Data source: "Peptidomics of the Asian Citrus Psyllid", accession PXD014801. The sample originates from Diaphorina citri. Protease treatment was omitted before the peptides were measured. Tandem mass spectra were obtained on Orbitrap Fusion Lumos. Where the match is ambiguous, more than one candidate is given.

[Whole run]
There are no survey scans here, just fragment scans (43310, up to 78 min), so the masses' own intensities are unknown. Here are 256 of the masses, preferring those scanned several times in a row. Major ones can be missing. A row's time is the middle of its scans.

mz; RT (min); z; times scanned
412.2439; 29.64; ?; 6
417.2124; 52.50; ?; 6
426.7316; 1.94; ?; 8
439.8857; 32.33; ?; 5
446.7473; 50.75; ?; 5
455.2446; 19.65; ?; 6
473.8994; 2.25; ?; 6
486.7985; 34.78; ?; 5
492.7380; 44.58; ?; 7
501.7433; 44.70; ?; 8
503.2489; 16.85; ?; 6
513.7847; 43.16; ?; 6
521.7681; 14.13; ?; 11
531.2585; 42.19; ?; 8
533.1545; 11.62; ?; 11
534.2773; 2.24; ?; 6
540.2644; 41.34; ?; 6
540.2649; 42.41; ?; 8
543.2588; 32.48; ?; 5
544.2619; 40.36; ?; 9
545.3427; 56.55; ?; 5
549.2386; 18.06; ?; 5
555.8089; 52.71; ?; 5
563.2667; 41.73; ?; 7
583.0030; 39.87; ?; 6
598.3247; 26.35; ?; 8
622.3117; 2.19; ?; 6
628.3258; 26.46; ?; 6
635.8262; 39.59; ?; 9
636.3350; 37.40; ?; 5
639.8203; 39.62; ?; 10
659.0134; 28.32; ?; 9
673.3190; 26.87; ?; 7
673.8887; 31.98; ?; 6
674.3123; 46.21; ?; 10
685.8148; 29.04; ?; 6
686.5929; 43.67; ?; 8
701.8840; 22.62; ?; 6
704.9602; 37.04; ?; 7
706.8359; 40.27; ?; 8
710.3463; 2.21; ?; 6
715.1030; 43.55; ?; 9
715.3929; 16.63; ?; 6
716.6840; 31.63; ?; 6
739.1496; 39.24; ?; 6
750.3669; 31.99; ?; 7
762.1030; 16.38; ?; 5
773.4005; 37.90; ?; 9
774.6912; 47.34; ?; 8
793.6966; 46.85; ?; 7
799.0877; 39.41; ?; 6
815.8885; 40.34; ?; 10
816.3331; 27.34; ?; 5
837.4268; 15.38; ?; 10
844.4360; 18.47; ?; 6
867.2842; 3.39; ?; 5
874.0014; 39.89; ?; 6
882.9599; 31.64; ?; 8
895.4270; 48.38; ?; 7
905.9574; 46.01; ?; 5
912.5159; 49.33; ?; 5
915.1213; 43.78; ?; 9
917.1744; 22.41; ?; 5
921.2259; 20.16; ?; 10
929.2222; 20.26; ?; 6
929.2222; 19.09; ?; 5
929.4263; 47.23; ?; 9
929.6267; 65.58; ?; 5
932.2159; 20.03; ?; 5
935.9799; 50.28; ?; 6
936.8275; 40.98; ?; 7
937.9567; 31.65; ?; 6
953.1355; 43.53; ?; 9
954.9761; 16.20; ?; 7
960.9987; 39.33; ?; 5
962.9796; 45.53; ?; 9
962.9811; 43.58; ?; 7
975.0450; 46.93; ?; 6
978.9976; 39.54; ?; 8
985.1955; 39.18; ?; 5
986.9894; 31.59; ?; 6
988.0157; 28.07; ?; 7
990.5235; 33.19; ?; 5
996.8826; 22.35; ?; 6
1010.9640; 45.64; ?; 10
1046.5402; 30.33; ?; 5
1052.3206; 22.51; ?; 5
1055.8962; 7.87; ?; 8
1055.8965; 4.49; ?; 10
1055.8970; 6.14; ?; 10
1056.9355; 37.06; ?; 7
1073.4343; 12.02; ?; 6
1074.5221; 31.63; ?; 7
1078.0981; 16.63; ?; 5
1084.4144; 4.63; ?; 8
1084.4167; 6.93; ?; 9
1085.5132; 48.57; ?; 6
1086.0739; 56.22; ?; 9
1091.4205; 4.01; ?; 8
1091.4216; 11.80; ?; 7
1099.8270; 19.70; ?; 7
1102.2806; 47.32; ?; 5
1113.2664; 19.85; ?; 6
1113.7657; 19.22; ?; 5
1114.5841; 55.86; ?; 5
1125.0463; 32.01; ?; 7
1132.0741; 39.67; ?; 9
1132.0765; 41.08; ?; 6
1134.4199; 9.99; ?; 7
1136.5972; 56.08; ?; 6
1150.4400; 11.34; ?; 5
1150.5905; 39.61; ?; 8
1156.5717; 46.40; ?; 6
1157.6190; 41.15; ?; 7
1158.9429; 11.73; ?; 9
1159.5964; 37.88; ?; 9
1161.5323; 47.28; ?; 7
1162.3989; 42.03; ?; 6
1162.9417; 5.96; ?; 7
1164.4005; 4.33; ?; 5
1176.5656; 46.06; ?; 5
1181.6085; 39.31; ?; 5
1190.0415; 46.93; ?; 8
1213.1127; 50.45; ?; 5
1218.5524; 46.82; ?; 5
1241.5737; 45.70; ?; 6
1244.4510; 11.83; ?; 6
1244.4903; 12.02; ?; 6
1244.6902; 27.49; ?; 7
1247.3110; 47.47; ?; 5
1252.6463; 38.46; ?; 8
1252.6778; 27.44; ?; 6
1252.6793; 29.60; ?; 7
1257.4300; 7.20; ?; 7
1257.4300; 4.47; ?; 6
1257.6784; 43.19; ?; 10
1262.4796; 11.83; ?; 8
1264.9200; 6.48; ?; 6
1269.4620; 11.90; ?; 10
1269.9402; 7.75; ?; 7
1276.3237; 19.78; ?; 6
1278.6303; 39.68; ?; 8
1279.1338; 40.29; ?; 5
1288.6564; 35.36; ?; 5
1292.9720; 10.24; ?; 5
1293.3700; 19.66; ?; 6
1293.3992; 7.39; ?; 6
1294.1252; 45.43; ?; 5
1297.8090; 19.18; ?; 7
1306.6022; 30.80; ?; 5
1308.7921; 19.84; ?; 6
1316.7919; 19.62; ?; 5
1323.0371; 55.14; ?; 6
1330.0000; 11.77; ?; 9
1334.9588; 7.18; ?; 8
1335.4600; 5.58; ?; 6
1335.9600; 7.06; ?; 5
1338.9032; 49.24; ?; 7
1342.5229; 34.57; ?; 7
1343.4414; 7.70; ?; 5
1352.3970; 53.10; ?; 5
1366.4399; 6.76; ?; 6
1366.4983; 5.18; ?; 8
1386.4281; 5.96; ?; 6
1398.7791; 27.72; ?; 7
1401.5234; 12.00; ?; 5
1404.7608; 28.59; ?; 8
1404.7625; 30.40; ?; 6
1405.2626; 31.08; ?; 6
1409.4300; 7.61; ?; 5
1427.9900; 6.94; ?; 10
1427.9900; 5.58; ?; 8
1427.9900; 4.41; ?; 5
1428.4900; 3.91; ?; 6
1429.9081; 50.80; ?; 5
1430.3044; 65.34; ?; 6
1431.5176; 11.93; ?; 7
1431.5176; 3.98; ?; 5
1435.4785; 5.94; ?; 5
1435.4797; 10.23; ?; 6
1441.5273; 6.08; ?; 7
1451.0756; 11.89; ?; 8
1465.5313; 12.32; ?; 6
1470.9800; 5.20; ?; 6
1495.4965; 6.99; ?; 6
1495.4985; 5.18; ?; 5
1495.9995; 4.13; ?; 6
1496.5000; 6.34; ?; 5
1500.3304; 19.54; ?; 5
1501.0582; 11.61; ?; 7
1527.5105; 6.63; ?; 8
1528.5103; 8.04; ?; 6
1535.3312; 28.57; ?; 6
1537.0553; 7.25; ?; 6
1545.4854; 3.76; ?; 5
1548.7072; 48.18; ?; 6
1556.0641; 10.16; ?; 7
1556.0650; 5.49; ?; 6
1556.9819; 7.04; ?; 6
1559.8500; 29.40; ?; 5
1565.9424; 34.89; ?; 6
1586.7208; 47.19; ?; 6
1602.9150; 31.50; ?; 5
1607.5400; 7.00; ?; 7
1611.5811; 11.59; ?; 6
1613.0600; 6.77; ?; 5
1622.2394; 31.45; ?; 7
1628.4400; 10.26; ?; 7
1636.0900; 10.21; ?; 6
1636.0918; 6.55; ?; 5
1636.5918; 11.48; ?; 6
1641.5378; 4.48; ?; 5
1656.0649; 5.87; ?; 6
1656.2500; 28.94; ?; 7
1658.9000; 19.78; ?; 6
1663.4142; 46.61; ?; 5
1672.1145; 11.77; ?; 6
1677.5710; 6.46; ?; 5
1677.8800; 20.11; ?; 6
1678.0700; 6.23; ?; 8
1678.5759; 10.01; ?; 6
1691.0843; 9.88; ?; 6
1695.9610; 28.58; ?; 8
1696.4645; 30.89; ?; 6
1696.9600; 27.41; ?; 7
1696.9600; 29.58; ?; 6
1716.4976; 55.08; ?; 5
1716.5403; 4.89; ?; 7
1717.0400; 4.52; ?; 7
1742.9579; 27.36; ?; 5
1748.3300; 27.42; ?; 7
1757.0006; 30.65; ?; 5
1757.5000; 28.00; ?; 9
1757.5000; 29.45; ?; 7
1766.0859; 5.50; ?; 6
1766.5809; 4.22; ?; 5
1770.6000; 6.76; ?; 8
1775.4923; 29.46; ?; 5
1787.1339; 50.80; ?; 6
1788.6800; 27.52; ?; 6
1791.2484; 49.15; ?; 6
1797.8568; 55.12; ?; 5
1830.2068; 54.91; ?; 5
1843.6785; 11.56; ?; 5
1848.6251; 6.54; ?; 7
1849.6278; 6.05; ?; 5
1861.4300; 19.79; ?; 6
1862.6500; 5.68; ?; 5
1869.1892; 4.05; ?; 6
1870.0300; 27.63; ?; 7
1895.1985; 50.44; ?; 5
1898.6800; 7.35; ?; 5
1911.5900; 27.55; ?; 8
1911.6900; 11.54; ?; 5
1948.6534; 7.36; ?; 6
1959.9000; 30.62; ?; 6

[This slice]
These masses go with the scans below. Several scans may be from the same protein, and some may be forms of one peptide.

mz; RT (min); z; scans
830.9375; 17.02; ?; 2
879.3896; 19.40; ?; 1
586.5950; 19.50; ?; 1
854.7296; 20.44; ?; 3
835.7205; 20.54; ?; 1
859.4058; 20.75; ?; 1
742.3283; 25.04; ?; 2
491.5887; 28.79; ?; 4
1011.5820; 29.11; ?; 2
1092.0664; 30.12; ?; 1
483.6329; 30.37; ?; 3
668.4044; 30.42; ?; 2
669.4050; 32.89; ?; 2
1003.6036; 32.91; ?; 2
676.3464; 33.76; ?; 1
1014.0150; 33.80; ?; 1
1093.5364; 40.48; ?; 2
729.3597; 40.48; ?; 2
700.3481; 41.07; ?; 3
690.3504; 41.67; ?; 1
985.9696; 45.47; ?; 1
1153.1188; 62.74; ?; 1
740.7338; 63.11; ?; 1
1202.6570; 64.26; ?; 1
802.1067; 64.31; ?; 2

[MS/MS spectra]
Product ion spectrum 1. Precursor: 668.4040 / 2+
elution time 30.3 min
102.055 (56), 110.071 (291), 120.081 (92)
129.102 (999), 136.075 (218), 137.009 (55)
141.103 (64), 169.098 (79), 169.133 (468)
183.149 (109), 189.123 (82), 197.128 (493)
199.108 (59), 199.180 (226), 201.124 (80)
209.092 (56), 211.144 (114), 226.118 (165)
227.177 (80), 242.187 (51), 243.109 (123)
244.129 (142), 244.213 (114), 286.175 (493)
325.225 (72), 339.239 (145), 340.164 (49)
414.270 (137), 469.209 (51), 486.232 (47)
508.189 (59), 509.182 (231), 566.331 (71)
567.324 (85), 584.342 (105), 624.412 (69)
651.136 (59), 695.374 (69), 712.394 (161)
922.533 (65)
Peaks accounted for: y2 at 189.12 | a2 at 199.18 | b2 at 227.18 | y3 at 286.18 | internal KPV at 325.23 | internal PIK at 339.24 | internal NQP at 340.16 | y4 at 414.27 | internal DKNQ at 486.23 | b5-H2O at 566.33 | b5 at 584.34 | y6 at 624.41 | b6-NH3 at 695.37 | b6 at 712.39 | b8 at 922.53
Candidate peptides:
  LLDKNQPIKPVA 0.99

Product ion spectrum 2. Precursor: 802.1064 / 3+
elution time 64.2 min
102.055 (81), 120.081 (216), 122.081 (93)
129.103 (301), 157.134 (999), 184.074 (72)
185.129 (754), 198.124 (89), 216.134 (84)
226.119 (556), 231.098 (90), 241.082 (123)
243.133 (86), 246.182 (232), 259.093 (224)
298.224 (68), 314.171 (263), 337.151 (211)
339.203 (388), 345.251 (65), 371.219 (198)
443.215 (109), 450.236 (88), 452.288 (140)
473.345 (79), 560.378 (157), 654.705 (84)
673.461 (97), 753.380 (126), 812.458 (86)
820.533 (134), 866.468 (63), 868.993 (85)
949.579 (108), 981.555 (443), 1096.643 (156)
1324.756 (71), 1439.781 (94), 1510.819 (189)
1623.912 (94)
Peaks accounted for: immonium E at 102.06 | immonium F at 120.08 | a2 at 157.13 | b2 at 185.13 | internal PQ-CO at 198.12 | internal SK at 216.13 | internal PQ at 226.12 | internal EE-CO at 231.10 | internal EE-H2O at 241.08 | internal LE at 243.13 | y2 at 246.18 | internal EE at 259.09 | b3 at 314.17 | internal PQL at 339.20 | y3 at 345.25 | b4 at 443.22 | internal PQLL at 452.29 | y4 at 473.35 | y5 at 560.38 | y6 at 673.46 | y14^2+ at 812.46 | y7 at 820.53 | y15^2+ at 868.99 | y8 at 949.58 | y17^2+ at 981.56 | y9 at 1096.64 | y11 at 1324.76 | y12 at 1439.78 | y13 at 1510.82 | y14 at 1623.91
Candidate peptides:
  ALEEPQLLADDIFEFLSKVKV 0.99

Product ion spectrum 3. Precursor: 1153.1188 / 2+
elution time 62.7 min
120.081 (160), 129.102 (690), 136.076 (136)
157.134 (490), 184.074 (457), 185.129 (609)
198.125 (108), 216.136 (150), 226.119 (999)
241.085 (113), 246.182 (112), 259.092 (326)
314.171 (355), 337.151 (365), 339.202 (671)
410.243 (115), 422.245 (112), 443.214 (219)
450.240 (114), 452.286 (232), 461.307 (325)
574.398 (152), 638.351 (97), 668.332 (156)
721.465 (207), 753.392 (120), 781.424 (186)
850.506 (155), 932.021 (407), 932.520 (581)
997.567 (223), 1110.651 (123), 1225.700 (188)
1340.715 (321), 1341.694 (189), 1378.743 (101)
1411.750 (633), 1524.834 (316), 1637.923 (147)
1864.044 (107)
Relative to scan 2, this peptide measures about 99.07 Da lighter. The peaks in common include scan 2's b2, b3 and b4. Shifted by that mass: that scan's y3 to 246.18 (y2 here), y5 to 461.31 (y4 here), y6 to 574.40 (y5 here), y7 to 721.47 (y6 here), y8 to 850.51 (y7 here).
Peaks accounted for: immonium F at 120.08 | y1-H2O at 129.10 | a2 at 157.13 | b2 at 185.13 | internal PQ-CO at 198.13 | internal SK at 216.14 | internal PQ at 226.12 | internal EE-H2O at 241.09 | y2 at 246.18 | internal EE at 259.09 | b3 at 314.17 | internal PQL at 339.20 | b4 at 443.21 | internal PQLL at 452.29 | y4 at 461.31 | y5 at 574.40 | internal PQLLAD at 638.35 | b6 at 668.33 | y6 at 721.47 | b7 at 781.42 | y7 at 850.51 | y16^2+ at 932.02 | y16^2+ iso1 at 932.52 | y8 at 997.57 | y9 at 1110.65 | y10 at 1225.70 | y11 at 1340.72 | y12 at 1411.75 | y13 at 1524.83 | y14 at 1637.92
Candidate peptides:
  ALEEPQLLADDIFEFLSKVK 0.99

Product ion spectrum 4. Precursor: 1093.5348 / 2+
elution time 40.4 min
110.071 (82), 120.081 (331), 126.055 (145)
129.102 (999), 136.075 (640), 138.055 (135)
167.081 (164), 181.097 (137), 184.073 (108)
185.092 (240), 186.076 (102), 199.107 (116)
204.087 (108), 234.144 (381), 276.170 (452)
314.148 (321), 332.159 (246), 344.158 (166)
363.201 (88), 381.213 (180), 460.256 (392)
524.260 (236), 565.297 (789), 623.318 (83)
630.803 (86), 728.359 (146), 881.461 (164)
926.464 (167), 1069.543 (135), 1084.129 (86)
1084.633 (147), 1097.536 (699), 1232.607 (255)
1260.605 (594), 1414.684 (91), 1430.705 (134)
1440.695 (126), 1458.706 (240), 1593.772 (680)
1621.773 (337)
Peaks accounted for: immonium F at 120.08 | immonium Y at 136.08 | internal PS-H2O at 167.08 | internal PT-H2O at 181.10 | internal PS at 185.09 | internal PT at 199.11 | y2 at 234.14 | internal FK at 276.17 | internal PSF-H2O at 314.15 | internal PSF at 332.16 | y3-H2O at 363.20 | y3 at 381.21 | internal PSFK at 460.26 | b4 at 524.26 | y5 at 565.30 | b10^2+ at 630.80 | y6 at 728.36 | b7 at 881.46 | y8 at 926.46 | a9 at 1069.54 | b9 at 1097.54 | a10 at 1232.61 | b10 at 1260.61 | a12 at 1430.71 | b12-H2O at 1440.70 | b12 at 1458.71 | a13 at 1593.77 | b13 at 1621.77
Candidate peptides:
  GFYRPFISEYPTYPSFKS 0.90

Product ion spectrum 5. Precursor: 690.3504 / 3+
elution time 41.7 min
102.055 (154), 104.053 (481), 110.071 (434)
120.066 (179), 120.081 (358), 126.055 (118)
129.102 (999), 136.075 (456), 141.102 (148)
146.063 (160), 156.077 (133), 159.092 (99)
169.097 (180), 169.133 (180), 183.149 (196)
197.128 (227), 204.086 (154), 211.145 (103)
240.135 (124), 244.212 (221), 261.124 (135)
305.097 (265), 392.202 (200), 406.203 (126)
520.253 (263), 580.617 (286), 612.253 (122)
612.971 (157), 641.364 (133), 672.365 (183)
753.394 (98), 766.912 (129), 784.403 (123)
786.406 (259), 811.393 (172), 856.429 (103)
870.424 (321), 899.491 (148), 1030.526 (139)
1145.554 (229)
Peaks accounted for: y1-H2O at 102.06 | immonium M at 104.05 | immonium H at 110.07 | y1 at 120.07 | a1 at 146.06 | b2 at 305.10 | b6^2+ at 406.20 | b8^2+ at 520.25 | y7 at 786.41 | b6 at 811.39 | b14^2+ at 870.42 | y8 at 899.49 | y9 at 1030.53 | y10 at 1145.55
Candidate peptides:
  [Acetyl]-MMLKQHLDMIGRNEPIT 0.99

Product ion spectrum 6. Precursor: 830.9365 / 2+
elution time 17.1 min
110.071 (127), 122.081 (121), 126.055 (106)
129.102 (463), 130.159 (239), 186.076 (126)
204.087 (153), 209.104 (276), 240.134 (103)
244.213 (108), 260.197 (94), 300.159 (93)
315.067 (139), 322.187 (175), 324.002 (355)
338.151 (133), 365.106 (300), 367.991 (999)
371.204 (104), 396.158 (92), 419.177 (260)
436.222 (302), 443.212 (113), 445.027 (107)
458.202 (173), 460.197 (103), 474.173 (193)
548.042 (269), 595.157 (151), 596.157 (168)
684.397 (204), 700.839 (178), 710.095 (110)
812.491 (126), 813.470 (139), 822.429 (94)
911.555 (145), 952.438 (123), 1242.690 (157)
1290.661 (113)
Peaks accounted for: immonium H at 110.07 | b3 at 371.20 | y4 at 419.18 | parent-NH3^2+ at 822.43 | y9 at 952.44 | b11 at 1242.69 | y12 at 1290.66
Candidate peptides:
  KNQPIKPVAEHPSTD 0.60
  none of these 0.40

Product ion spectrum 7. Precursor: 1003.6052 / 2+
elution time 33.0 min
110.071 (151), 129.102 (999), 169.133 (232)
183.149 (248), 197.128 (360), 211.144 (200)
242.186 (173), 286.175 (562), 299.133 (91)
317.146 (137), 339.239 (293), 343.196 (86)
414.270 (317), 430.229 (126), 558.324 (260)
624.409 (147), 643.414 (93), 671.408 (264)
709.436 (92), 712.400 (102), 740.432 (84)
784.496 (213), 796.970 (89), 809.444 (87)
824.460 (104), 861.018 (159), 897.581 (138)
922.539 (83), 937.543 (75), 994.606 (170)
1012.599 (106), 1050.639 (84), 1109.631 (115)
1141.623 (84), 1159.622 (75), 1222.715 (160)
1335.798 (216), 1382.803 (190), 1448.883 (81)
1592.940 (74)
Against scan 1, this peptide measures about 670.40 Da heavier. The peaks in common include scan 1's y3, y4 and y6. Moved by the same mass: scan 1's b2 to 897.58 (b9 here), b6 to 1382.80 (b13 here), b8 to 1592.94 (b15 here).
Peaks accounted for: internal PV-CO at 169.13 | internal PI-CO at 183.15 | internal PV at 197.13 | internal PI at 211.14 | b2 at 242.19 | y3 at 286.18 | internal GSTA at 317.15 | internal PIK at 339.24 | y4 at 414.27 | b6 at 558.32 | y6 at 624.41 | a7 at 643.41 | b7 at 671.41 | b14^2+ at 740.43 | b8 at 784.50 | b15^2+ at 796.97 | b16^2+ at 861.02 | b9 at 897.58 | y9 at 994.61 | b10 at 1012.60 | y10 at 1109.63 | y11 at 1222.72 | y12 at 1335.80 | b13 at 1382.80 | y13 at 1448.88 | b15 at 1592.94
Candidate peptides:
  LKGSTAILLDKNQPIKPVA 0.99

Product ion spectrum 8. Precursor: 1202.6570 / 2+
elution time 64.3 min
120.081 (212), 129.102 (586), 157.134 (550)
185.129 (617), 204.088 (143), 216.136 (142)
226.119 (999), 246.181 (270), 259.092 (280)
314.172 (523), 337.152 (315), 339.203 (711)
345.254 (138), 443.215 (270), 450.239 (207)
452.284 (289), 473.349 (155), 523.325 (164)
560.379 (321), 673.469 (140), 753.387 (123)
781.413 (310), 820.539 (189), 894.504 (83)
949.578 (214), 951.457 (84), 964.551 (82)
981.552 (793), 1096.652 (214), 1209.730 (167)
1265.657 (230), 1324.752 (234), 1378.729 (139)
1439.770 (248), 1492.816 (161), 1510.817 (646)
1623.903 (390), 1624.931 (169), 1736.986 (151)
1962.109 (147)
Same neutral mass as scan 2, at another charge and at about the same time. Shared peaks include that scan's y7, y8, y9, y11, y12, y13, y14 and y17^2+.
Peaks accounted for: immonium F at 120.08 | a2 at 157.13 | b2 at 185.13 | internal SK at 216.14 | internal PQ at 226.12 | y2 at 246.18 | internal EE at 259.09 | b3 at 314.17 | internal PQL at 339.20 | y3 at 345.25 | b4 at 443.22 | y4 at 473.35 | internal PQLLA at 523.33 | y5 at 560.38 | y6 at 673.47 | b7 at 781.41 | y7 at 820.54 | b8 at 894.50 | y8 at 949.58 | y17^2+ at 981.55 | y9 at 1096.65 | y10 at 1209.73 | y11 at 1324.75 | y12 at 1439.77 | y13-H2O at 1492.82 | y13 at 1510.82 | y14 at 1623.90 | y15 at 1736.99 | y17 at 1962.11
Candidate peptides:
  ALEEPQLLADDIFEFLSKVKV 0.99

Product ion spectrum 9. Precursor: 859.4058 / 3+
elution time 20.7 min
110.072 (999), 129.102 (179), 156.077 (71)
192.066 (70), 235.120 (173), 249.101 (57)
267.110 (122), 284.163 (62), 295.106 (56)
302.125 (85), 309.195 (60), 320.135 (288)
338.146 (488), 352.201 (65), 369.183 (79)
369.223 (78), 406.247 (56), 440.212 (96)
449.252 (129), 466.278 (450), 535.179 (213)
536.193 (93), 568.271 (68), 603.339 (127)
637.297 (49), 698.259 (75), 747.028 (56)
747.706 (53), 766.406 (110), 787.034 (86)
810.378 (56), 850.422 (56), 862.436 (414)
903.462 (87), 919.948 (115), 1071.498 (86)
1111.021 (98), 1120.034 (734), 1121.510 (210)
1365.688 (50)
Peaks accounted for: immonium H at 110.07 | internal HP at 235.12 | internal EH-H2O at 249.10 | internal EH at 267.11 | b3-H2O at 320.14 | b3 at 338.15 | y3-NH3 at 352.20 | y3 at 369.22 | y4-NH3 at 449.25 | y4 at 466.28 | y5 at 603.34 | y6 at 766.41 | y14^2+ at 862.44 | y7 at 903.46 | y15^2+ at 919.95 | y18^2+ at 1071.50 | y19-H2O^2+ at 1111.02 | y19^2+ at 1120.03 | y11 at 1365.69
Candidate peptides:
  AEHPSTDDMRAPEVHHYHPPPR 0.90

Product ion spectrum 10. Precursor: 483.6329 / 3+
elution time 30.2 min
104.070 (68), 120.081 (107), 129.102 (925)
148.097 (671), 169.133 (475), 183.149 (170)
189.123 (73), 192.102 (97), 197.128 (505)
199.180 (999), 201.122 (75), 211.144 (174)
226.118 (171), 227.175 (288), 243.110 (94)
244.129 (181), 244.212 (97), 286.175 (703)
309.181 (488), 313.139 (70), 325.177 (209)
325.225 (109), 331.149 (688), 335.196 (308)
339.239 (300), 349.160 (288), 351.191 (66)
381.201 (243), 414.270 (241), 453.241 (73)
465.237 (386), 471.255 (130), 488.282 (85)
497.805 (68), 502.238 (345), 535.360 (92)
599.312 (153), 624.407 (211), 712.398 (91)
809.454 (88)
Against scan 1, this peptide measures about 113.08 Da heavier. Recurring here: that scan's b2, y2, y3, y4 and y6.
Peaks accounted for: y2 at 189.12 | a2 at 199.18 | b2 at 227.18 | y3 at 286.18 | internal KPV at 325.23 | internal PIK at 339.24 | y4 at 414.27 | internal NQPI at 453.24 | internal LDKN at 471.26 | y9^2+ at 497.81 | internal PIKPV at 535.36 | y6 at 624.41
Candidate peptides:
  ILLDKNQPIKPVA 0.99

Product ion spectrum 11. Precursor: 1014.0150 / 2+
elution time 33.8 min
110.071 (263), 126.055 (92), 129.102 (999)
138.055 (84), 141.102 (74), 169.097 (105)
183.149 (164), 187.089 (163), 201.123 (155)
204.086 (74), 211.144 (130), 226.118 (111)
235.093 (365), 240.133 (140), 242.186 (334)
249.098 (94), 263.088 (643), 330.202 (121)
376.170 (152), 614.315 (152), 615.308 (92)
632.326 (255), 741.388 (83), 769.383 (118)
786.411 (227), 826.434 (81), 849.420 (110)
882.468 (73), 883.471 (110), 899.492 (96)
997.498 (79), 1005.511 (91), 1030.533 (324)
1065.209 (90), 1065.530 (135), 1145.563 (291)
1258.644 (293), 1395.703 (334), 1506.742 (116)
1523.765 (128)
Compared with scan 5, this peptide measures about 42.01 Da lighter. Shared peaks include scan 5's y7, y8, y9 and y10. Moved by the same mass, divided by the ion's charge: scan 5's b2 to 263.09, b6 to 769.38, b14^2+ to 849.42.
Peaks accounted for: immonium H at 110.07 | internal PI-CO at 183.15 | internal PI at 211.14 | a2 at 235.09 | internal LK at 242.19 | b2 at 263.09 | y3 at 330.20 | b3 at 376.17 | b5-H2O at 614.32 | b5 at 632.33 | a6 at 741.39 | b6 at 769.38 | y7 at 786.41 | y14^2+ at 826.43 | b14^2+ at 849.42 | b7 at 882.47 | y8 at 899.49 | b8 at 997.50 | parent-NH3^2+ at 1005.51 | y9 at 1030.53 | y10 at 1145.56 | y11 at 1258.64 | y12 at 1395.70 | y13-NH3 at 1506.74 | y13 at 1523.77
Candidate peptides:
  MMLKQHLDMIGRNEPIT 0.99

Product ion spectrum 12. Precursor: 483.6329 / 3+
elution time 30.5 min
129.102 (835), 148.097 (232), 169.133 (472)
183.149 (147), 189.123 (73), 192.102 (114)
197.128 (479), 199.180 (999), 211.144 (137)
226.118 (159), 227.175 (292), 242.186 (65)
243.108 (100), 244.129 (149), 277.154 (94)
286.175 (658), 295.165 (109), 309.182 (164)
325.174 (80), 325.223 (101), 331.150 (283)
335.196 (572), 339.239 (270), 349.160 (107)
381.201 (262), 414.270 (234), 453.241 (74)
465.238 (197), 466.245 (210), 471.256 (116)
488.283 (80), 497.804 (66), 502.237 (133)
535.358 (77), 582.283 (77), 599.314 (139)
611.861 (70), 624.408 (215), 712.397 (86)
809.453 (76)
Same precursor as scan 10 and at about the same time. The peaks in common include scan 10's b2, y2, y3, y4, y6 and y9^2+.
Peaks accounted for: y2 at 189.12 | a2 at 199.18 | b2 at 227.18 | y3 at 286.18 | internal KPV at 325.22 | internal PIK at 339.24 | y4 at 414.27 | internal LDKN at 471.26 | y9^2+ at 497.80 | internal PIKPV at 535.36 | y11^2+ at 611.86 | y6 at 624.41
Candidate peptides:
  ILLDKNQPIKPVA 0.99

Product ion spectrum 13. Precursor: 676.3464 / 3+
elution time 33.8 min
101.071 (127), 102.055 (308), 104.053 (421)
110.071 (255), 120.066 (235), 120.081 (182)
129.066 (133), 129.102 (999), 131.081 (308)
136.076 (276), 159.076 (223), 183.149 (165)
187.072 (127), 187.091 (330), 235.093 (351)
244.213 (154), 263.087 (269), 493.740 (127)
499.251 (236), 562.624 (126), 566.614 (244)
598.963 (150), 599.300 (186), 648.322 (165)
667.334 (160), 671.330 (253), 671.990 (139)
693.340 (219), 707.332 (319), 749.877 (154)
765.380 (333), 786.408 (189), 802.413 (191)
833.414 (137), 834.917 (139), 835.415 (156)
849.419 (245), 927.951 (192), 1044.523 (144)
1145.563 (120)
The same neutral mass as scan 11, in a different charge state and at about the same time. Shared peaks include that scan's b2, b14^2+, y7 and y10.
Peaks accounted for: immonium Q at 101.07 | y1-H2O at 102.06 | immonium M at 104.05 | immonium H at 110.07 | y1 at 120.07 | a2 at 235.09 | b2 at 263.09 | b8^2+ at 499.25 | y7 at 786.41 | b14^2+ at 849.42 | y10 at 1145.56
Candidate peptides:
  MMLKQHLDMIGRNEPIT 0.90

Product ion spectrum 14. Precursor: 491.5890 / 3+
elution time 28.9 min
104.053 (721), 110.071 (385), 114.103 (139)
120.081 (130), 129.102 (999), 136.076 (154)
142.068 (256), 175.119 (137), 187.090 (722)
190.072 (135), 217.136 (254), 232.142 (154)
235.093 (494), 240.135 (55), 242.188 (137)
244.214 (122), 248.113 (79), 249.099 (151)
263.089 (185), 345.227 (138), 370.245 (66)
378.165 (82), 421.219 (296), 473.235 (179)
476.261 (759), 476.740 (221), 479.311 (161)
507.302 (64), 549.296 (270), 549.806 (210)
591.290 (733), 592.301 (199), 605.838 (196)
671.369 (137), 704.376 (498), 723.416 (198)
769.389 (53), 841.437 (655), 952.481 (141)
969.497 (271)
Against scan 11, this peptide measures about 554.27 Da lighter. Shared peaks include that scan's b2 and b6. Moved by the same mass: scan 11's y7 to 232.14 (y2 here), y8 to 345.23 (y3 here), y9 to 476.26 (y4 here), y10 to 591.29 (y5 here), y11 to 704.38 (y6 here).
Peaks accounted for: immonium M at 104.05 | immonium H at 110.07 | y1 at 175.12 | y2 at 232.14 | a2 at 235.09 | internal LK at 242.19 | b2 at 263.09 | y3 at 345.23 | internal LKQ at 370.25 | y7^2+ at 421.22 | y4 at 476.26 | y8-NH3^2+ at 476.74 | internal LKQH at 507.30 | y9^2+ at 549.30 | y5 at 591.29 | y10^2+ at 605.84 | y11^2+ at 671.37 | y6 at 704.38 | b6 at 769.39 | y7 at 841.44 | y8-NH3 at 952.48 | y8 at 969.50
Candidate peptides:
  MMLKQHLDMIGR 0.99

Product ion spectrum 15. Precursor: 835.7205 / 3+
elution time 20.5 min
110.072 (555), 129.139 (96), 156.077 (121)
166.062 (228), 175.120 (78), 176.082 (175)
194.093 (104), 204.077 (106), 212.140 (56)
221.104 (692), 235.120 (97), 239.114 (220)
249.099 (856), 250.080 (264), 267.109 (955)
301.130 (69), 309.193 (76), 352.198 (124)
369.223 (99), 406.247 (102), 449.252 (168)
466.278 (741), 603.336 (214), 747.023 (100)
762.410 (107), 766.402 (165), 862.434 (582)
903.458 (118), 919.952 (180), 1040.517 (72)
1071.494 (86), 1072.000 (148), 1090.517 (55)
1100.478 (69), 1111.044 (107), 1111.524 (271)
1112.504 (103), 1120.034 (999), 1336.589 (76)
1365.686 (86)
Against scan 9, the neutral mass is about 71.06 Da lighter. Recurring here: scan 9's y5, y6, y7, y11, y14^2+, y15^2+, y18^2+ and y19^2+.
Peaks accounted for: immonium H at 110.07 | y1 at 175.12 | internal HP at 235.12 | a2 at 239.11 | b2-H2O at 249.10 | b2 at 267.11 | internal HY at 301.13 | y3-NH3 at 352.20 | y3 at 369.22 | y4-NH3 at 449.25 | y4 at 466.28 | y5 at 603.34 | y19^3+ at 747.02 | y6 at 766.40 | y14^2+ at 862.43 | y7 at 903.46 | y15^2+ at 919.95 | y8 at 1040.52 | y18^2+ at 1071.49 | y18^2+ iso1 at 1072.00 | y19-NH3^2+ at 1111.52 | y19^2+ at 1120.03 | y11 at 1365.69
Candidate peptides:
  EHPSTDDMRAPEVHHYHPPPR 0.99

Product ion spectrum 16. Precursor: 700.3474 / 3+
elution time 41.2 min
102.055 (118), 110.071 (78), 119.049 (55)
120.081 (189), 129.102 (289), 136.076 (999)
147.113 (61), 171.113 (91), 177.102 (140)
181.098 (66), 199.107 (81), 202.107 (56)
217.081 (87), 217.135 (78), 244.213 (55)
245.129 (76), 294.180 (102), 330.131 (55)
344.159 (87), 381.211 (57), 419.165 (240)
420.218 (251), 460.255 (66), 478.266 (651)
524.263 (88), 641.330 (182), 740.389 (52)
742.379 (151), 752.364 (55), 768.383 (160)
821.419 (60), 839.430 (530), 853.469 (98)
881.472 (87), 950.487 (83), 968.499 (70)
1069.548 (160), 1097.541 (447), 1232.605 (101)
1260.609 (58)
Relative to scan 4, the neutral mass is about 87.03 Da lighter. Recurring here: that scan's b4, b7, b9 and b10. Moved by the same mass: scan 4's y2 to 147.11 (y1 here), y3 to 294.18 (y2 here), y5 to 478.27 (y4 here), y6 to 641.33 (y5 here), y8 to 839.43 (y7 here).
Peaks accounted for: immonium E at 102.06 | immonium F at 120.08 | y1-H2O at 129.10 | immonium Y at 136.08 | y1 at 147.11 | internal PT-CO at 171.11 | a2 at 177.10 | internal PT-H2O at 181.10 | internal PT at 199.11 | internal SE at 217.08 | internal PF-CO at 217.14 | internal PF at 245.13 | y2 at 294.18 | y3 at 381.21 | y7^2+ at 420.22 | y4-H2O at 460.26 | y4 at 478.27 | b4 at 524.26 | y5 at 641.33 | a6 at 740.39 | y6 at 742.38 | b6 at 768.38 | y7-H2O at 821.42 | y7 at 839.43 | a7 at 853.47 | b7 at 881.47 | b8-H2O at 950.49 | b8 at 968.50 | a9 at 1069.55 | b9 at 1097.54 | a10 at 1232.61 | b10 at 1260.61
Candidate peptides:
  GFYRPFISEYPTYPSFK 0.99

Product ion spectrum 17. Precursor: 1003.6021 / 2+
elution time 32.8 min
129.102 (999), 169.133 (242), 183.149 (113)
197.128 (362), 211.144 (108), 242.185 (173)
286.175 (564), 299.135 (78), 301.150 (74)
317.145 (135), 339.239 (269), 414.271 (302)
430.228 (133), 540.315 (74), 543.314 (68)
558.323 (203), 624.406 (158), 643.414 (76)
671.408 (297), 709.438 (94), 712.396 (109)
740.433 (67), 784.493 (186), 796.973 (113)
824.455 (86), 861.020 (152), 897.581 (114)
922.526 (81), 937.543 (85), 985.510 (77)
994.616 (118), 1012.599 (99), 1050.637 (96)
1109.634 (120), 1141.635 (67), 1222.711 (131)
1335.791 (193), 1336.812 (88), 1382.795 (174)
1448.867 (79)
The same precursor as scan 7 and at about the same time. Shared peaks include scan 7's y3, y4, y6, y9, y10, y11, y12 and y13.
Peaks accounted for: internal PV-CO at 169.13 | internal PI-CO at 183.15 | internal PV at 197.13 | internal PI at 211.14 | b2 at 242.19 | y3 at 286.18 | internal GSTA at 317.15 | internal PIK at 339.24 | y4 at 414.27 | b6-H2O at 540.32 | b6 at 558.32 | y6 at 624.41 | a7 at 643.41 | b7 at 671.41 | b14^2+ at 740.43 | b8 at 784.49 | b15^2+ at 796.97 | b16^2+ at 861.02 | b9 at 897.58 | y9 at 994.62 | b10 at 1012.60 | y10 at 1109.63 | y11 at 1222.71 | y12 at 1335.79 | b13 at 1382.80 | y13 at 1448.87
Candidate peptides:
  LKGSTAILLDKNQPIKPVA 0.99

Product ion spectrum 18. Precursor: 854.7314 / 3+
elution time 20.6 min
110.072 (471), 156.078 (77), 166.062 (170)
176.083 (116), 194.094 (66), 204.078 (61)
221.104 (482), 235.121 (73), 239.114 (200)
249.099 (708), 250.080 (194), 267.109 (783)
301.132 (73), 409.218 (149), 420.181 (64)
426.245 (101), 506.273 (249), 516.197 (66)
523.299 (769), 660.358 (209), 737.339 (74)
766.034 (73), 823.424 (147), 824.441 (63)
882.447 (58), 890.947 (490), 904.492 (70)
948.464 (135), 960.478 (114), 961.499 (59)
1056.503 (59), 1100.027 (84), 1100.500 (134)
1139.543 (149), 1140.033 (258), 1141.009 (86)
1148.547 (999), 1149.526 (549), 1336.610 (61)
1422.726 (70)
Compared with scan 15, the neutral mass is about 57.03 Da heavier. Recurring here: scan 15's b2. Shifted by that mass: that scan's y3 to 426.25 (y4 here), y4 to 523.30 (y5 here), y5 to 660.36 (y6 here), y6 to 823.42 (y7 here), y7 to 960.48 (y8 here).
Peaks accounted for: immonium H at 110.07 | internal HP at 235.12 | a2 at 239.11 | b2-H2O at 249.10 | b2 at 267.11 | internal HY at 301.13 | y4-NH3 at 409.22 | y4 at 426.25 | y5-NH3 at 506.27 | internal PSTDD at 516.20 | y5 at 523.30 | y6 at 660.36 | y20^3+ at 766.03 | y7 at 823.42 | y15-NH3^2+ at 882.45 | y15^2+ at 890.95 | y16^2+ at 948.46 | y8 at 960.48 | y18^2+ at 1056.50 | y19^2+ at 1100.03 | y20-H2O^2+ at 1139.54 | y20-NH3^2+ at 1140.03 | y20^2+ at 1148.55 | y12 at 1422.73
Candidate peptides:
  EHPSTDDMRAPEVHHYHPPPRG 0.99

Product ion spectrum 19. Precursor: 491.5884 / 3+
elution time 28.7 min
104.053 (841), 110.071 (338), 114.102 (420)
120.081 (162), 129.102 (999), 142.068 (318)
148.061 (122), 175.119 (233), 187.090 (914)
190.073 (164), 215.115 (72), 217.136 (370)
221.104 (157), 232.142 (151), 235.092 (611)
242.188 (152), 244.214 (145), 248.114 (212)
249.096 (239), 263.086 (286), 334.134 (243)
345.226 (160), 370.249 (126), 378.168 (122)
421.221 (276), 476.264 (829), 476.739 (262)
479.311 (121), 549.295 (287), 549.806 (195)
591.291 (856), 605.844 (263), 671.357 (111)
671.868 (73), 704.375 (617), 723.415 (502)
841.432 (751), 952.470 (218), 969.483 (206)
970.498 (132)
The same precursor as scan 14 and at about the same time. Shared peaks include scan 14's y5, y6, y7, y7^2+, y8, y9^2+, y10^2+ and y11^2+.
Peaks accounted for: immonium M at 104.05 | immonium H at 110.07 | y1 at 175.12 | y2-NH3 at 215.12 | y2 at 232.14 | a2 at 235.09 | internal LK at 242.19 | b2 at 263.09 | y3 at 345.23 | y7^2+ at 421.22 | y4 at 476.26 | y8-NH3^2+ at 476.74 | y9^2+ at 549.30 | y5 at 591.29 | y10^2+ at 605.84 | y11^2+ at 671.36 | y6 at 704.38 | y7 at 841.43 | y8-NH3 at 952.47 | y8 at 969.48
Candidate peptides:
  MMLKQHLDMIGR 0.99

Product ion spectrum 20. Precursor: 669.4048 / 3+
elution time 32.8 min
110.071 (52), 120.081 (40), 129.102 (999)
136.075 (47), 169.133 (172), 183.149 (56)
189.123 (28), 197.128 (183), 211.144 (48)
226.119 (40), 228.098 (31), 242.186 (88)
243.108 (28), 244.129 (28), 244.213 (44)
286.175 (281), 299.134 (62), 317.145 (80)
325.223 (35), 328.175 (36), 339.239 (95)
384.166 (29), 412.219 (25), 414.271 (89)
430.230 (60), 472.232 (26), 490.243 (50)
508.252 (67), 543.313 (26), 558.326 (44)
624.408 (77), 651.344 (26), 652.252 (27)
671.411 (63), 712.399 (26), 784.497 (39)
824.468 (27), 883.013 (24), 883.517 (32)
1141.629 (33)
The same neutral mass as scan 17, in a different charge state and at about the same time. Shared peaks include scan 17's b2, b6, b7, b8, y3, y4 and y6.
Peaks accounted for: y2 at 189.12 | b2 at 242.19 | y3 at 286.18 | internal GSTA at 317.15 | internal KPV at 325.22 | internal PIK at 339.24 | y4 at 414.27 | b6 at 558.33 | y6 at 624.41 | b7 at 671.41 | b8 at 784.50 | y17^2+ at 883.01 | y17^2+ iso1 at 883.52
Candidate peptides:
  LKGSTAILLDKNQPIKPVA 0.90

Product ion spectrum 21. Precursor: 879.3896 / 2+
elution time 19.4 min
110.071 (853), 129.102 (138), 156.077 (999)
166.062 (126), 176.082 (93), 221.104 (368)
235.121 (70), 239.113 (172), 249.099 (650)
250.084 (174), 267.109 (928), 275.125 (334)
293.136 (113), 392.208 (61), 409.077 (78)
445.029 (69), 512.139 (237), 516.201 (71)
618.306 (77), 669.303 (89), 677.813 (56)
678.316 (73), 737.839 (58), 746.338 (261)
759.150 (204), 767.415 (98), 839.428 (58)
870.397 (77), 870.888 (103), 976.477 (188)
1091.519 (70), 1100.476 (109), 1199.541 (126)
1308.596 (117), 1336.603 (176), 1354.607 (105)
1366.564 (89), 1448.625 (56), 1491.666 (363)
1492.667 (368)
Against scan 15, the neutral mass is about 747.38 Da lighter. The peaks in common include scan 15's b2. Shifted by that mass, divided by the ion's charge: scan 15's y8 to 293.14 (y2 here), y11 to 618.31 (y5 here), y19^2+ to 746.34 (y13^2+ here).
Peaks accounted for: immonium H at 110.07 | y1 at 156.08 | internal HP at 235.12 | a2 at 239.11 | b2-H2O at 249.10 | b2 at 267.11 | y2-H2O at 275.13 | y2 at 293.14 | y3 at 392.21 | y5 at 618.31 | y13^2+ at 746.34 | y8 at 976.48 | y9 at 1091.52 | b12 at 1366.56 | b13-NH3 at 1448.63 | y13 at 1491.67 | y13 iso1 at 1492.67
Candidate peptides:
  EHPSTDDMRAPEVHH 0.99

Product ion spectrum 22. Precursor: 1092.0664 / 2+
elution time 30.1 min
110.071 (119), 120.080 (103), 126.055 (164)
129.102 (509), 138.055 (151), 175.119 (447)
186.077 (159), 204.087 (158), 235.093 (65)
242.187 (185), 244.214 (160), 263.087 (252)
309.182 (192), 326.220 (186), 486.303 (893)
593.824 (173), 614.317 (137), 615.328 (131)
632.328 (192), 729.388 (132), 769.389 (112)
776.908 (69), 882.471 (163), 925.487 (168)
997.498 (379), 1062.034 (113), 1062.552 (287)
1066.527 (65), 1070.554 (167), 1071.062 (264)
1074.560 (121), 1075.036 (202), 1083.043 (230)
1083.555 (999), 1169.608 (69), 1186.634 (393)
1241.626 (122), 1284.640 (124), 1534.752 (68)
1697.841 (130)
Against scan 11, the neutral mass is about 156.10 Da heavier. The peaks in common include scan 11's b2, b5, b6, b7 and b8. Shifted by that mass: scan 11's y3 to 486.30 (y4 here), y9 to 1186.63 (y10 here).
Peaks accounted for: immonium H at 110.07 | y1 at 175.12 | a2 at 235.09 | internal LK at 242.19 | b2 at 263.09 | y4 at 486.30 | y10^2+ at 593.82 | b5-H2O at 614.32 | b5 at 632.33 | y6 at 729.39 | b6 at 769.39 | b7 at 882.47 | y8-NH3 at 925.49 | b8 at 997.50 | parent-NH3^2+ at 1083.56 | y10-NH3 at 1169.61 | y10 at 1186.63 | b10 at 1241.63 | y11-NH3 at 1284.64 | b14 at 1697.84
Candidate peptides:
  MMLKQHLDMIGRNEPITR 0.99

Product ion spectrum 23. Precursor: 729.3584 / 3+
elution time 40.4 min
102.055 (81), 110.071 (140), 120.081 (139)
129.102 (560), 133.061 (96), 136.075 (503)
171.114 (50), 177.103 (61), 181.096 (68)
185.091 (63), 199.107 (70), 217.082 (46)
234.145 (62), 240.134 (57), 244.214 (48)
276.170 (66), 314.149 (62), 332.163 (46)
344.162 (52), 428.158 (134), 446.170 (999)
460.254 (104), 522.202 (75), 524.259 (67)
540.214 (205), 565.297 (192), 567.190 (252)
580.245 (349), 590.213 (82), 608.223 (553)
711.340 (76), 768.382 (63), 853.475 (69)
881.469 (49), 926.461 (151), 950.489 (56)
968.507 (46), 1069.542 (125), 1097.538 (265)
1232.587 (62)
Same neutral mass as scan 4, at another charge and at about the same time. Recurring here: scan 4's b4, b7, b9, y2, y5 and y8.
Peaks accounted for: immonium E at 102.06 | immonium F at 120.08 | immonium Y at 136.08 | a2 at 177.10 | y2 at 234.15 | internal PSF-H2O at 314.15 | internal PSF at 332.16 | internal PSFK at 460.25 | b4 at 524.26 | y5 at 565.30 | y6-NH3 at 711.34 | b6 at 768.38 | a7 at 853.48 | b7 at 881.47 | y8 at 926.46 | b8-H2O at 950.49 | b8 at 968.51 | a9 at 1069.54 | b9 at 1097.54
Candidate peptides:
  GFYRPFISEYPTYPSFKS 0.90

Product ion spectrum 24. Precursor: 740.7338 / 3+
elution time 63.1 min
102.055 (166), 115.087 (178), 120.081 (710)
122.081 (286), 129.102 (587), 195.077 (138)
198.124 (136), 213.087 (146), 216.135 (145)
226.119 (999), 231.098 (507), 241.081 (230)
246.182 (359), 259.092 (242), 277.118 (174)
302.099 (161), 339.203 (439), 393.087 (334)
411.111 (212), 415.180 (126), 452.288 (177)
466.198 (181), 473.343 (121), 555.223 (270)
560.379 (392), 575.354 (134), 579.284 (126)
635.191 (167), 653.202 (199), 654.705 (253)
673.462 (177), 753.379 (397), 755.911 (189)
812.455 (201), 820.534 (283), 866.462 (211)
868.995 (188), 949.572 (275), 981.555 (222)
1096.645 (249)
Relative to scan 2, the neutral mass is about 184.12 Da lighter. Recurring here: scan 2's y5, y6, y7, y8, y9, y14^2+, y15^2+ and y17^2+. Moved by the same mass: that scan's b4 to 259.09 (b2 here).
Peaks accounted for: a1 at 102.06 | immonium F at 120.08 | internal PQ-CO at 198.12 | internal SK at 216.14 | internal PQ at 226.12 | a2 at 231.10 | b2-H2O at 241.08 | y2 at 246.18 | b2 at 259.09 | internal FE at 277.12 | internal ADD at 302.10 | internal PQL at 339.20 | internal LADD at 415.18 | internal PQLL at 452.29 | b4-H2O at 466.20 | y4 at 473.34 | y5 at 560.38 | b5-H2O at 579.28 | y17^3+ at 654.71 | y6 at 673.46 | y13^2+ at 755.91 | y14^2+ at 812.46 | y7 at 820.53 | y15^2+ at 869.00 | y8 at 949.57 | y17^2+ at 981.56 | y9 at 1096.65
Candidate peptides:
  EEPQLLADDIFEFLSKVKV 0.99

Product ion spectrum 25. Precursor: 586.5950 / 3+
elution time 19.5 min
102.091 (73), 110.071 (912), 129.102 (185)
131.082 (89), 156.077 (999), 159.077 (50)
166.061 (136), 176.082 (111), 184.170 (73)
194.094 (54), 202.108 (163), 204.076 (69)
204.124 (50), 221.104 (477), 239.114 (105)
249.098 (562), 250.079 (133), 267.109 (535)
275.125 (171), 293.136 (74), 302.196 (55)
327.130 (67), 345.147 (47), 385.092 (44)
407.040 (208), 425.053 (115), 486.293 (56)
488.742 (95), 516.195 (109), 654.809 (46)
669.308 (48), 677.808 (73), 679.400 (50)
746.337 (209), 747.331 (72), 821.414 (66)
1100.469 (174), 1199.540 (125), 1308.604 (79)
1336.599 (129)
Same neutral mass as scan 21, in a different charge state and at about the same time. The peaks in common include that scan's b2, y1, y2 and y13^2+.
Peaks accounted for: immonium H at 110.07 | y1 at 156.08 | a2 at 239.11 | b2-H2O at 249.10 | b2 at 267.11 | y2-H2O at 275.13 | y2 at 293.14 | y8^2+ at 488.74 | internal PSTDD at 516.20 | y13^2+ at 746.34
Candidate peptides:
  EHPSTDDMRAPEVHH 0.90

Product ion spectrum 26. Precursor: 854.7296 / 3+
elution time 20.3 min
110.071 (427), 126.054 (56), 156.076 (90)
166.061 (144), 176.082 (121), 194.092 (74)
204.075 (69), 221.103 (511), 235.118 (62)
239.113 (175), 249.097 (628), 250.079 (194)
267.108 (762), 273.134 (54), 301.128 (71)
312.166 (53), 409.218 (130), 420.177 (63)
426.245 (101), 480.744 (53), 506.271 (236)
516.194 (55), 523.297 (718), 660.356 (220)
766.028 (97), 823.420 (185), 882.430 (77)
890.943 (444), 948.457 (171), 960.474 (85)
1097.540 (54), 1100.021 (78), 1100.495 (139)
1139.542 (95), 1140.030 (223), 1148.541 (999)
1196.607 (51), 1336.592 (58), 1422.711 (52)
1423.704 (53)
The same precursor as scan 18 and at about the same time. Shared peaks include that scan's y7, y8, y12, y15^2+, y16^2+, y19^2+, y20^2+ and y20^3+.
Peaks accounted for: immonium H at 110.07 | internal HP at 235.12 | a2 at 239.11 | b2-H2O at 249.10 | b2 at 267.11 | internal HY-CO at 273.13 | internal HY at 301.13 | y3-NH3 at 312.17 | y4-NH3 at 409.22 | y4 at 426.25 | y8^2+ at 480.74 | y5-NH3 at 506.27 | internal PSTDD at 516.19 | y5 at 523.30 | y6 at 660.36 | y20^3+ at 766.03 | y7 at 823.42 | y15-NH3^2+ at 882.43 | y15^2+ at 890.94 | y16^2+ at 948.46 | y8 at 960.47 | y9 at 1097.54 | y19^2+ at 1100.02 | y20-H2O^2+ at 1139.54 | y20-NH3^2+ at 1140.03 | y20^2+ at 1148.54 | y10 at 1196.61 | y12 at 1422.71 | y12 iso1 at 1423.70
Candidate peptides:
  EHPSTDDMRAPEVHHYHPPPRG 0.99

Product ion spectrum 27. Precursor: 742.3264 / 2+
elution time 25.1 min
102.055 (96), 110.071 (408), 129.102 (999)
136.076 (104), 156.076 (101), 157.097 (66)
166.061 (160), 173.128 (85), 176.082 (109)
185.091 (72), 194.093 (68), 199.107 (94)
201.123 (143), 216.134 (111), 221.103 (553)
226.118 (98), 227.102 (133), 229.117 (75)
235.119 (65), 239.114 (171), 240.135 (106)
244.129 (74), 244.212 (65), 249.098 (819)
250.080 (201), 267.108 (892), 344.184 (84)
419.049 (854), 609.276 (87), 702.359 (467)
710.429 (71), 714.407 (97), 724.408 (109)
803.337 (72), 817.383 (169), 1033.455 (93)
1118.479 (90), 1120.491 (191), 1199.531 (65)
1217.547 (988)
Compared with scan 21, this peptide measures about 274.13 Da lighter. Shared peaks include scan 21's b2. Shifted by that mass, divided by the ion's charge: that scan's y5 to 344.18 (y3 here), y8 to 702.36 (y6 here), y9 to 817.38 (y7 here), y13 to 1217.55 (y11 here), y13^2+ to 609.28 (y11^2+ here).
Peaks accounted for: a1 at 102.06 | immonium H at 110.07 | internal PS-CO at 157.10 | internal PS at 185.09 | internal PE-CO at 199.11 | internal PE at 227.10 | y2-H2O at 229.12 | internal HP at 235.12 | a2 at 239.11 | b2-H2O at 249.10 | b2 at 267.11 | y3 at 344.18 | y11^2+ at 609.28 | y6 at 702.36 | y7 at 817.38 | y9 at 1033.46 | y10 at 1120.49 | y11-H2O at 1199.53 | y11 at 1217.55
Candidate peptides:
  EHPSTDDMRAPEV 0.99

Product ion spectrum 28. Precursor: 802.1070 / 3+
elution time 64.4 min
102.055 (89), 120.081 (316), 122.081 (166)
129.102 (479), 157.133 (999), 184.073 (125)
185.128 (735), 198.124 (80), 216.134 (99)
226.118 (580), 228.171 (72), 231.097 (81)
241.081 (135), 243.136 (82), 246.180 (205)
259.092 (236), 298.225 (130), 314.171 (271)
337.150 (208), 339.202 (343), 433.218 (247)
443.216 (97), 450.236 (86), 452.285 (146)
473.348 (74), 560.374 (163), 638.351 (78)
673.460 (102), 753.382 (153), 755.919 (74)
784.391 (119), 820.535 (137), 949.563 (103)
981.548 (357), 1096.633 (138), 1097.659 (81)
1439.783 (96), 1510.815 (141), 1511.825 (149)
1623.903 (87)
The same neutral mass as scan 8, in a different charge state and at about the same time. Recurring here: scan 8's y6, y7, y8, y9, y12, y13, y14 and y17^2+.
Peaks accounted for: immonium E at 102.06 | immonium F at 120.08 | a2 at 157.13 | b2 at 185.13 | internal PQ-CO at 198.12 | internal SK at 216.13 | internal PQ at 226.12 | y2-H2O at 228.17 | internal EE-CO at 231.10 | internal EE-H2O at 241.08 | internal LE at 243.14 | y2 at 246.18 | internal EE at 259.09 | b3 at 314.17 | internal PQL at 339.20 | b4 at 443.22 | internal PQLL at 452.29 | y4 at 473.35 | y5 at 560.37 | internal PQLLAD at 638.35 | y6 at 673.46 | y13^2+ at 755.92 | y7 at 820.54 | y8 at 949.56 | y17^2+ at 981.55 | y9 at 1096.63 | y12 at 1439.78 | y13 at 1510.82 | y13 iso1 at 1511.83 | y14 at 1623.90
Candidate peptides:
  ALEEPQLLADDIFEFLSKVKV 0.99

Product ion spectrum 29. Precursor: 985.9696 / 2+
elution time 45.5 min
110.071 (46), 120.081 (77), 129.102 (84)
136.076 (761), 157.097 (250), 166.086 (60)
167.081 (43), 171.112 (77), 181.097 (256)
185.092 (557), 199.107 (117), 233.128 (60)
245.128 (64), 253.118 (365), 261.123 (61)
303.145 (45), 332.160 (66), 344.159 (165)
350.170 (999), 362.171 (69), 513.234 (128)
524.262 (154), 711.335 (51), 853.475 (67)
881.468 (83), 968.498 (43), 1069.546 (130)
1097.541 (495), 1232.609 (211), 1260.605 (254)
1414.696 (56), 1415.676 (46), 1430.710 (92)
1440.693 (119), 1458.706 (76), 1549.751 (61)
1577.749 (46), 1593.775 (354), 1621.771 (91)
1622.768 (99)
Compared with scan 16, the neutral mass is about 128.10 Da lighter. Shared peaks include that scan's b4, b7, b8, b9 and b10. Shifted by that mass: scan 16's y2 to 166.09 (y1 here), y3 to 253.12 (y2 here), y4 to 350.17 (y3 here), y5 to 513.23 (y4 here), y7 to 711.34 (y6 here).
Peaks accounted for: immonium F at 120.08 | immonium Y at 136.08 | internal PS-CO at 157.10 | y1 at 166.09 | internal PS-H2O at 167.08 | internal PT-CO at 171.11 | internal PT-H2O at 181.10 | internal PS at 185.09 | internal PT at 199.11 | internal YP-CO at 233.13 | internal PF at 245.13 | y2 at 253.12 | internal YP at 261.12 | y3-H2O at 332.16 | internal YPT-H2O at 344.16 | y3 at 350.17 | internal YPT at 362.17 | y4 at 513.23 | b4 at 524.26 | y6 at 711.34 | a7 at 853.48 | b7 at 881.47 | b8 at 968.50 | a9 at 1069.55 | b9 at 1097.54 | a10 at 1232.61 | b10 at 1260.61 | a12 at 1430.71 | b12-H2O at 1440.69 | b12 at 1458.71 | a13 at 1593.78 | b13 at 1621.77 | b13 iso1 at 1622.77
Candidate peptides:
  GFYRPFISEYPTYPSF 0.99

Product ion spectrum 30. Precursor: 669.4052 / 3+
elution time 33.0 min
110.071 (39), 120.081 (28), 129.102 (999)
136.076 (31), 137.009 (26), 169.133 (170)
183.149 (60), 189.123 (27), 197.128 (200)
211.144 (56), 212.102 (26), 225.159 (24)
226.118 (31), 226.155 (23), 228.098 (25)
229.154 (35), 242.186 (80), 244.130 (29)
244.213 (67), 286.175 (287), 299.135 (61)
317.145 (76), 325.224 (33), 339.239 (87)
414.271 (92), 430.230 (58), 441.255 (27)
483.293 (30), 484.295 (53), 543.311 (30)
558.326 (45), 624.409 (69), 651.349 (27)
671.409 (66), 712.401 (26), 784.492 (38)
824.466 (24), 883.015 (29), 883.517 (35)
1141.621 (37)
Same precursor as scan 20 and at about the same time. Recurring here: scan 20's b6, b7, b8, y2, y3, y4, y6 and y17^2+.
Peaks accounted for: y2 at 189.12 | b2-NH3 at 225.16 | b2 at 242.19 | y3 at 286.18 | internal GSTA at 317.15 | internal KPV at 325.22 | internal PIK at 339.24 | y4 at 414.27 | b6 at 558.33 | y6 at 624.41 | b7 at 671.41 | b8 at 784.49 | y17^2+ at 883.02 | y17^2+ iso1 at 883.52
Candidate peptides:
  LKGSTAILLDKNQPIKPVA 0.90

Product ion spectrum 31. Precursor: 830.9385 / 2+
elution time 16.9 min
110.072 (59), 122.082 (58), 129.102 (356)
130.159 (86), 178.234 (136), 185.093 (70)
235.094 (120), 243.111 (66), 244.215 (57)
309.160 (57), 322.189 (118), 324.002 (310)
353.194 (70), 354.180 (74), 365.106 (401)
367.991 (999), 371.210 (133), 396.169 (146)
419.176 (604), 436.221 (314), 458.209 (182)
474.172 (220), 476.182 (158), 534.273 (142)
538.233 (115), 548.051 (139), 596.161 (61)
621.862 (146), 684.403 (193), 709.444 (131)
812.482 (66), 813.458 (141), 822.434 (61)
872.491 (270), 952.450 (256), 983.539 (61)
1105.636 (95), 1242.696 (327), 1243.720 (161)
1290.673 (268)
Peaks accounted for: immonium H at 110.07 | y2 at 235.09 | b3-H2O at 353.19 | b3-NH3 at 354.18 | b3 at 371.21 | y4 at 419.18 | internal PVAEH at 534.27 | y5-H2O at 538.23 | b11^2+ at 621.86 | b6 at 709.44 | parent-NH3^2+ at 822.43 | y9 at 952.45 | b10 at 1105.64 | b11 at 1242.70 | y12 at 1290.67
Candidate peptides:
  KNQPIKPVAEHPSTD 0.90

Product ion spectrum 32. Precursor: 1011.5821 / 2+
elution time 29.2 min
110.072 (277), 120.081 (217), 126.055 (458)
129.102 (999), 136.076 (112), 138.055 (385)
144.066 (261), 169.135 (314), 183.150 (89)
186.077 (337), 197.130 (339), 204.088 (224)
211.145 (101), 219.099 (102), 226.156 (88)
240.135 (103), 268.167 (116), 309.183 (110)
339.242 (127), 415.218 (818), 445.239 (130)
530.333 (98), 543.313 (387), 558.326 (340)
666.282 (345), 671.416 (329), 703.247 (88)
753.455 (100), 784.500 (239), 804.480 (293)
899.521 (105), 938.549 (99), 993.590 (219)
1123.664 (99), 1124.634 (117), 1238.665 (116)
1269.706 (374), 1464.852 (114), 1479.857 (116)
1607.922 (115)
Peaks accounted for: internal PV-CO at 169.14 | internal PI-CO at 183.15 | internal PV at 197.13 | internal PI at 211.15 | y2 at 219.10 | internal KP at 226.16 | internal PVA at 268.17 | internal PIK at 339.24 | y4 at 415.22 | b5 at 445.24 | a6 at 530.33 | y5 at 543.31 | b6 at 558.33 | b7 at 671.42 | y7 at 753.46 | b8 at 784.50 | b15^2+ at 804.48 | b9 at 899.52 | y18-H2O^2+ at 938.55 | y10 at 1123.66 | b11-NH3 at 1124.63 | y11 at 1238.67 | b12 at 1269.71 | y13 at 1464.85 | b14 at 1479.86 | b15 at 1607.92
Candidate peptides:
  KGSTAILLDKNQPIKPVAE 0.99

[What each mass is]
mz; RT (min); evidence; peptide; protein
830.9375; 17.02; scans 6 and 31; KNQPIKPVAEHPSTD; Uncharacterized protein LOC103524647 isoform X1 (A0A1S3DUM4)
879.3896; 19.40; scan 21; EHPSTDDMRAPEVHH; Uncharacterized protein LOC103524647 isoform X1 (A0A1S3DUM4)
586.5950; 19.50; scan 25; EHPSTDDMRAPEVHH; Uncharacterized protein LOC103524647 isoform X1 (A0A1S3DUM4)
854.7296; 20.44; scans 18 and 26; EHPSTDDMRAPEVHHYHPPPRG; Uncharacterized protein LOC103524647 isoform X1 (A0A1S3DUM4)
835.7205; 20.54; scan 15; EHPSTDDMRAPEVHHYHPPPR; Uncharacterized protein LOC103524647 isoform X1 (A0A1S3DUM4)
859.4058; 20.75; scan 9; AEHPSTDDMRAPEVHHYHPPPR; Uncharacterized protein LOC103524647 isoform X1 (A0A1S3DUM4)
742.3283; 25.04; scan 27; EHPSTDDMRAPEV; Uncharacterized protein LOC103524647 isoform X1 (A0A1S3DUM4)
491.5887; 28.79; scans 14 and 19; MMLKQHLDMIGR; Uncharacterized protein LOC103524647 isoform X1 (A0A1S3DUM4)
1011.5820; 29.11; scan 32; KGSTAILLDKNQPIKPVAE; Uncharacterized protein LOC103524647 isoform X1 (A0A1S3DUM4)
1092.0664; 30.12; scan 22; MMLKQHLDMIGRNEPITR; Uncharacterized protein LOC103524647 isoform X1 (A0A1S3DUM4)
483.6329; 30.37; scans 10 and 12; ILLDKNQPIKPVA; Uncharacterized protein LOC103524647 isoform X1 (A0A1S3DUM4)
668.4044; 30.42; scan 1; LLDKNQPIKPVA; Uncharacterized protein LOC103524647 isoform X1 (A0A1S3DUM4)
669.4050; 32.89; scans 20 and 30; LKGSTAILLDKNQPIKPVA; Uncharacterized protein LOC103524647 isoform X1 (A0A1S3DUM4)
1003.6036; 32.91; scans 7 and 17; LKGSTAILLDKNQPIKPVA; Uncharacterized protein LOC103524647 isoform X1 (A0A1S3DUM4)
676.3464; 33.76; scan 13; MMLKQHLDMIGRNEPIT; Uncharacterized protein LOC103524647 isoform X1 (A0A1S3DUM4)
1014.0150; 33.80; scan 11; MMLKQHLDMIGRNEPIT; Uncharacterized protein LOC103524647 isoform X1 (A0A1S3DUM4)
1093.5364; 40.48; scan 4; GFYRPFISEYPTYPSFKS; Uncharacterized protein LOC103524647 isoform X1 (A0A1S3DUM4)
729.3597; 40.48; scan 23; GFYRPFISEYPTYPSFKS; Uncharacterized protein LOC103524647 isoform X1 (A0A1S3DUM4)
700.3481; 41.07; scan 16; GFYRPFISEYPTYPSFK; Uncharacterized protein LOC103524647 isoform X1 (A0A1S3DUM4)
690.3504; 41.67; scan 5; [Acetyl]-MMLKQHLDMIGRNEPIT; Uncharacterized protein LOC103524647 isoform X1 (A0A1S3DUM4)
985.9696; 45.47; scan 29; GFYRPFISEYPTYPSF; Uncharacterized protein LOC103524647 isoform X1 (A0A1S3DUM4)
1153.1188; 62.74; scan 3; ALEEPQLLADDIFEFLSKVK; microsomal epoxide hydrolase (A0A1S4EFE4)
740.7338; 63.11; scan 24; EEPQLLADDIFEFLSKVKV; microsomal epoxide hydrolase (A0A1S4EFE4)
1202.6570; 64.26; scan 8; ALEEPQLLADDIFEFLSKVKV; microsomal epoxide hydrolase (A0A1S4EFE4)
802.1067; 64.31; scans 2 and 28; ALEEPQLLADDIFEFLSKVKV; microsomal epoxide hydrolase (A0A1S4EFE4)

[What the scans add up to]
- Scans 1, 4, 5, 7, 9, 10, 11, 12, 13, 14, 15, 16, 17, 18, 19, 20, 21, 22, 23, 25, 26, 27, 29, 30, 31 and 32: 16 peptides of Uncharacterized protein LOC103524647 isoform X1 (LOC103524647, A0A1S3DUM4). These scans cover residues 1-18 and 30-87 of its 241 residues. Scan 6 may belong here too.
- Scans 2, 3, 8, 24 and 28: 3 peptides of microsomal epoxide hydrolase (LOC103512380, A0A1S4EFE4). These scans cover residues 434-454 of its 486 residues.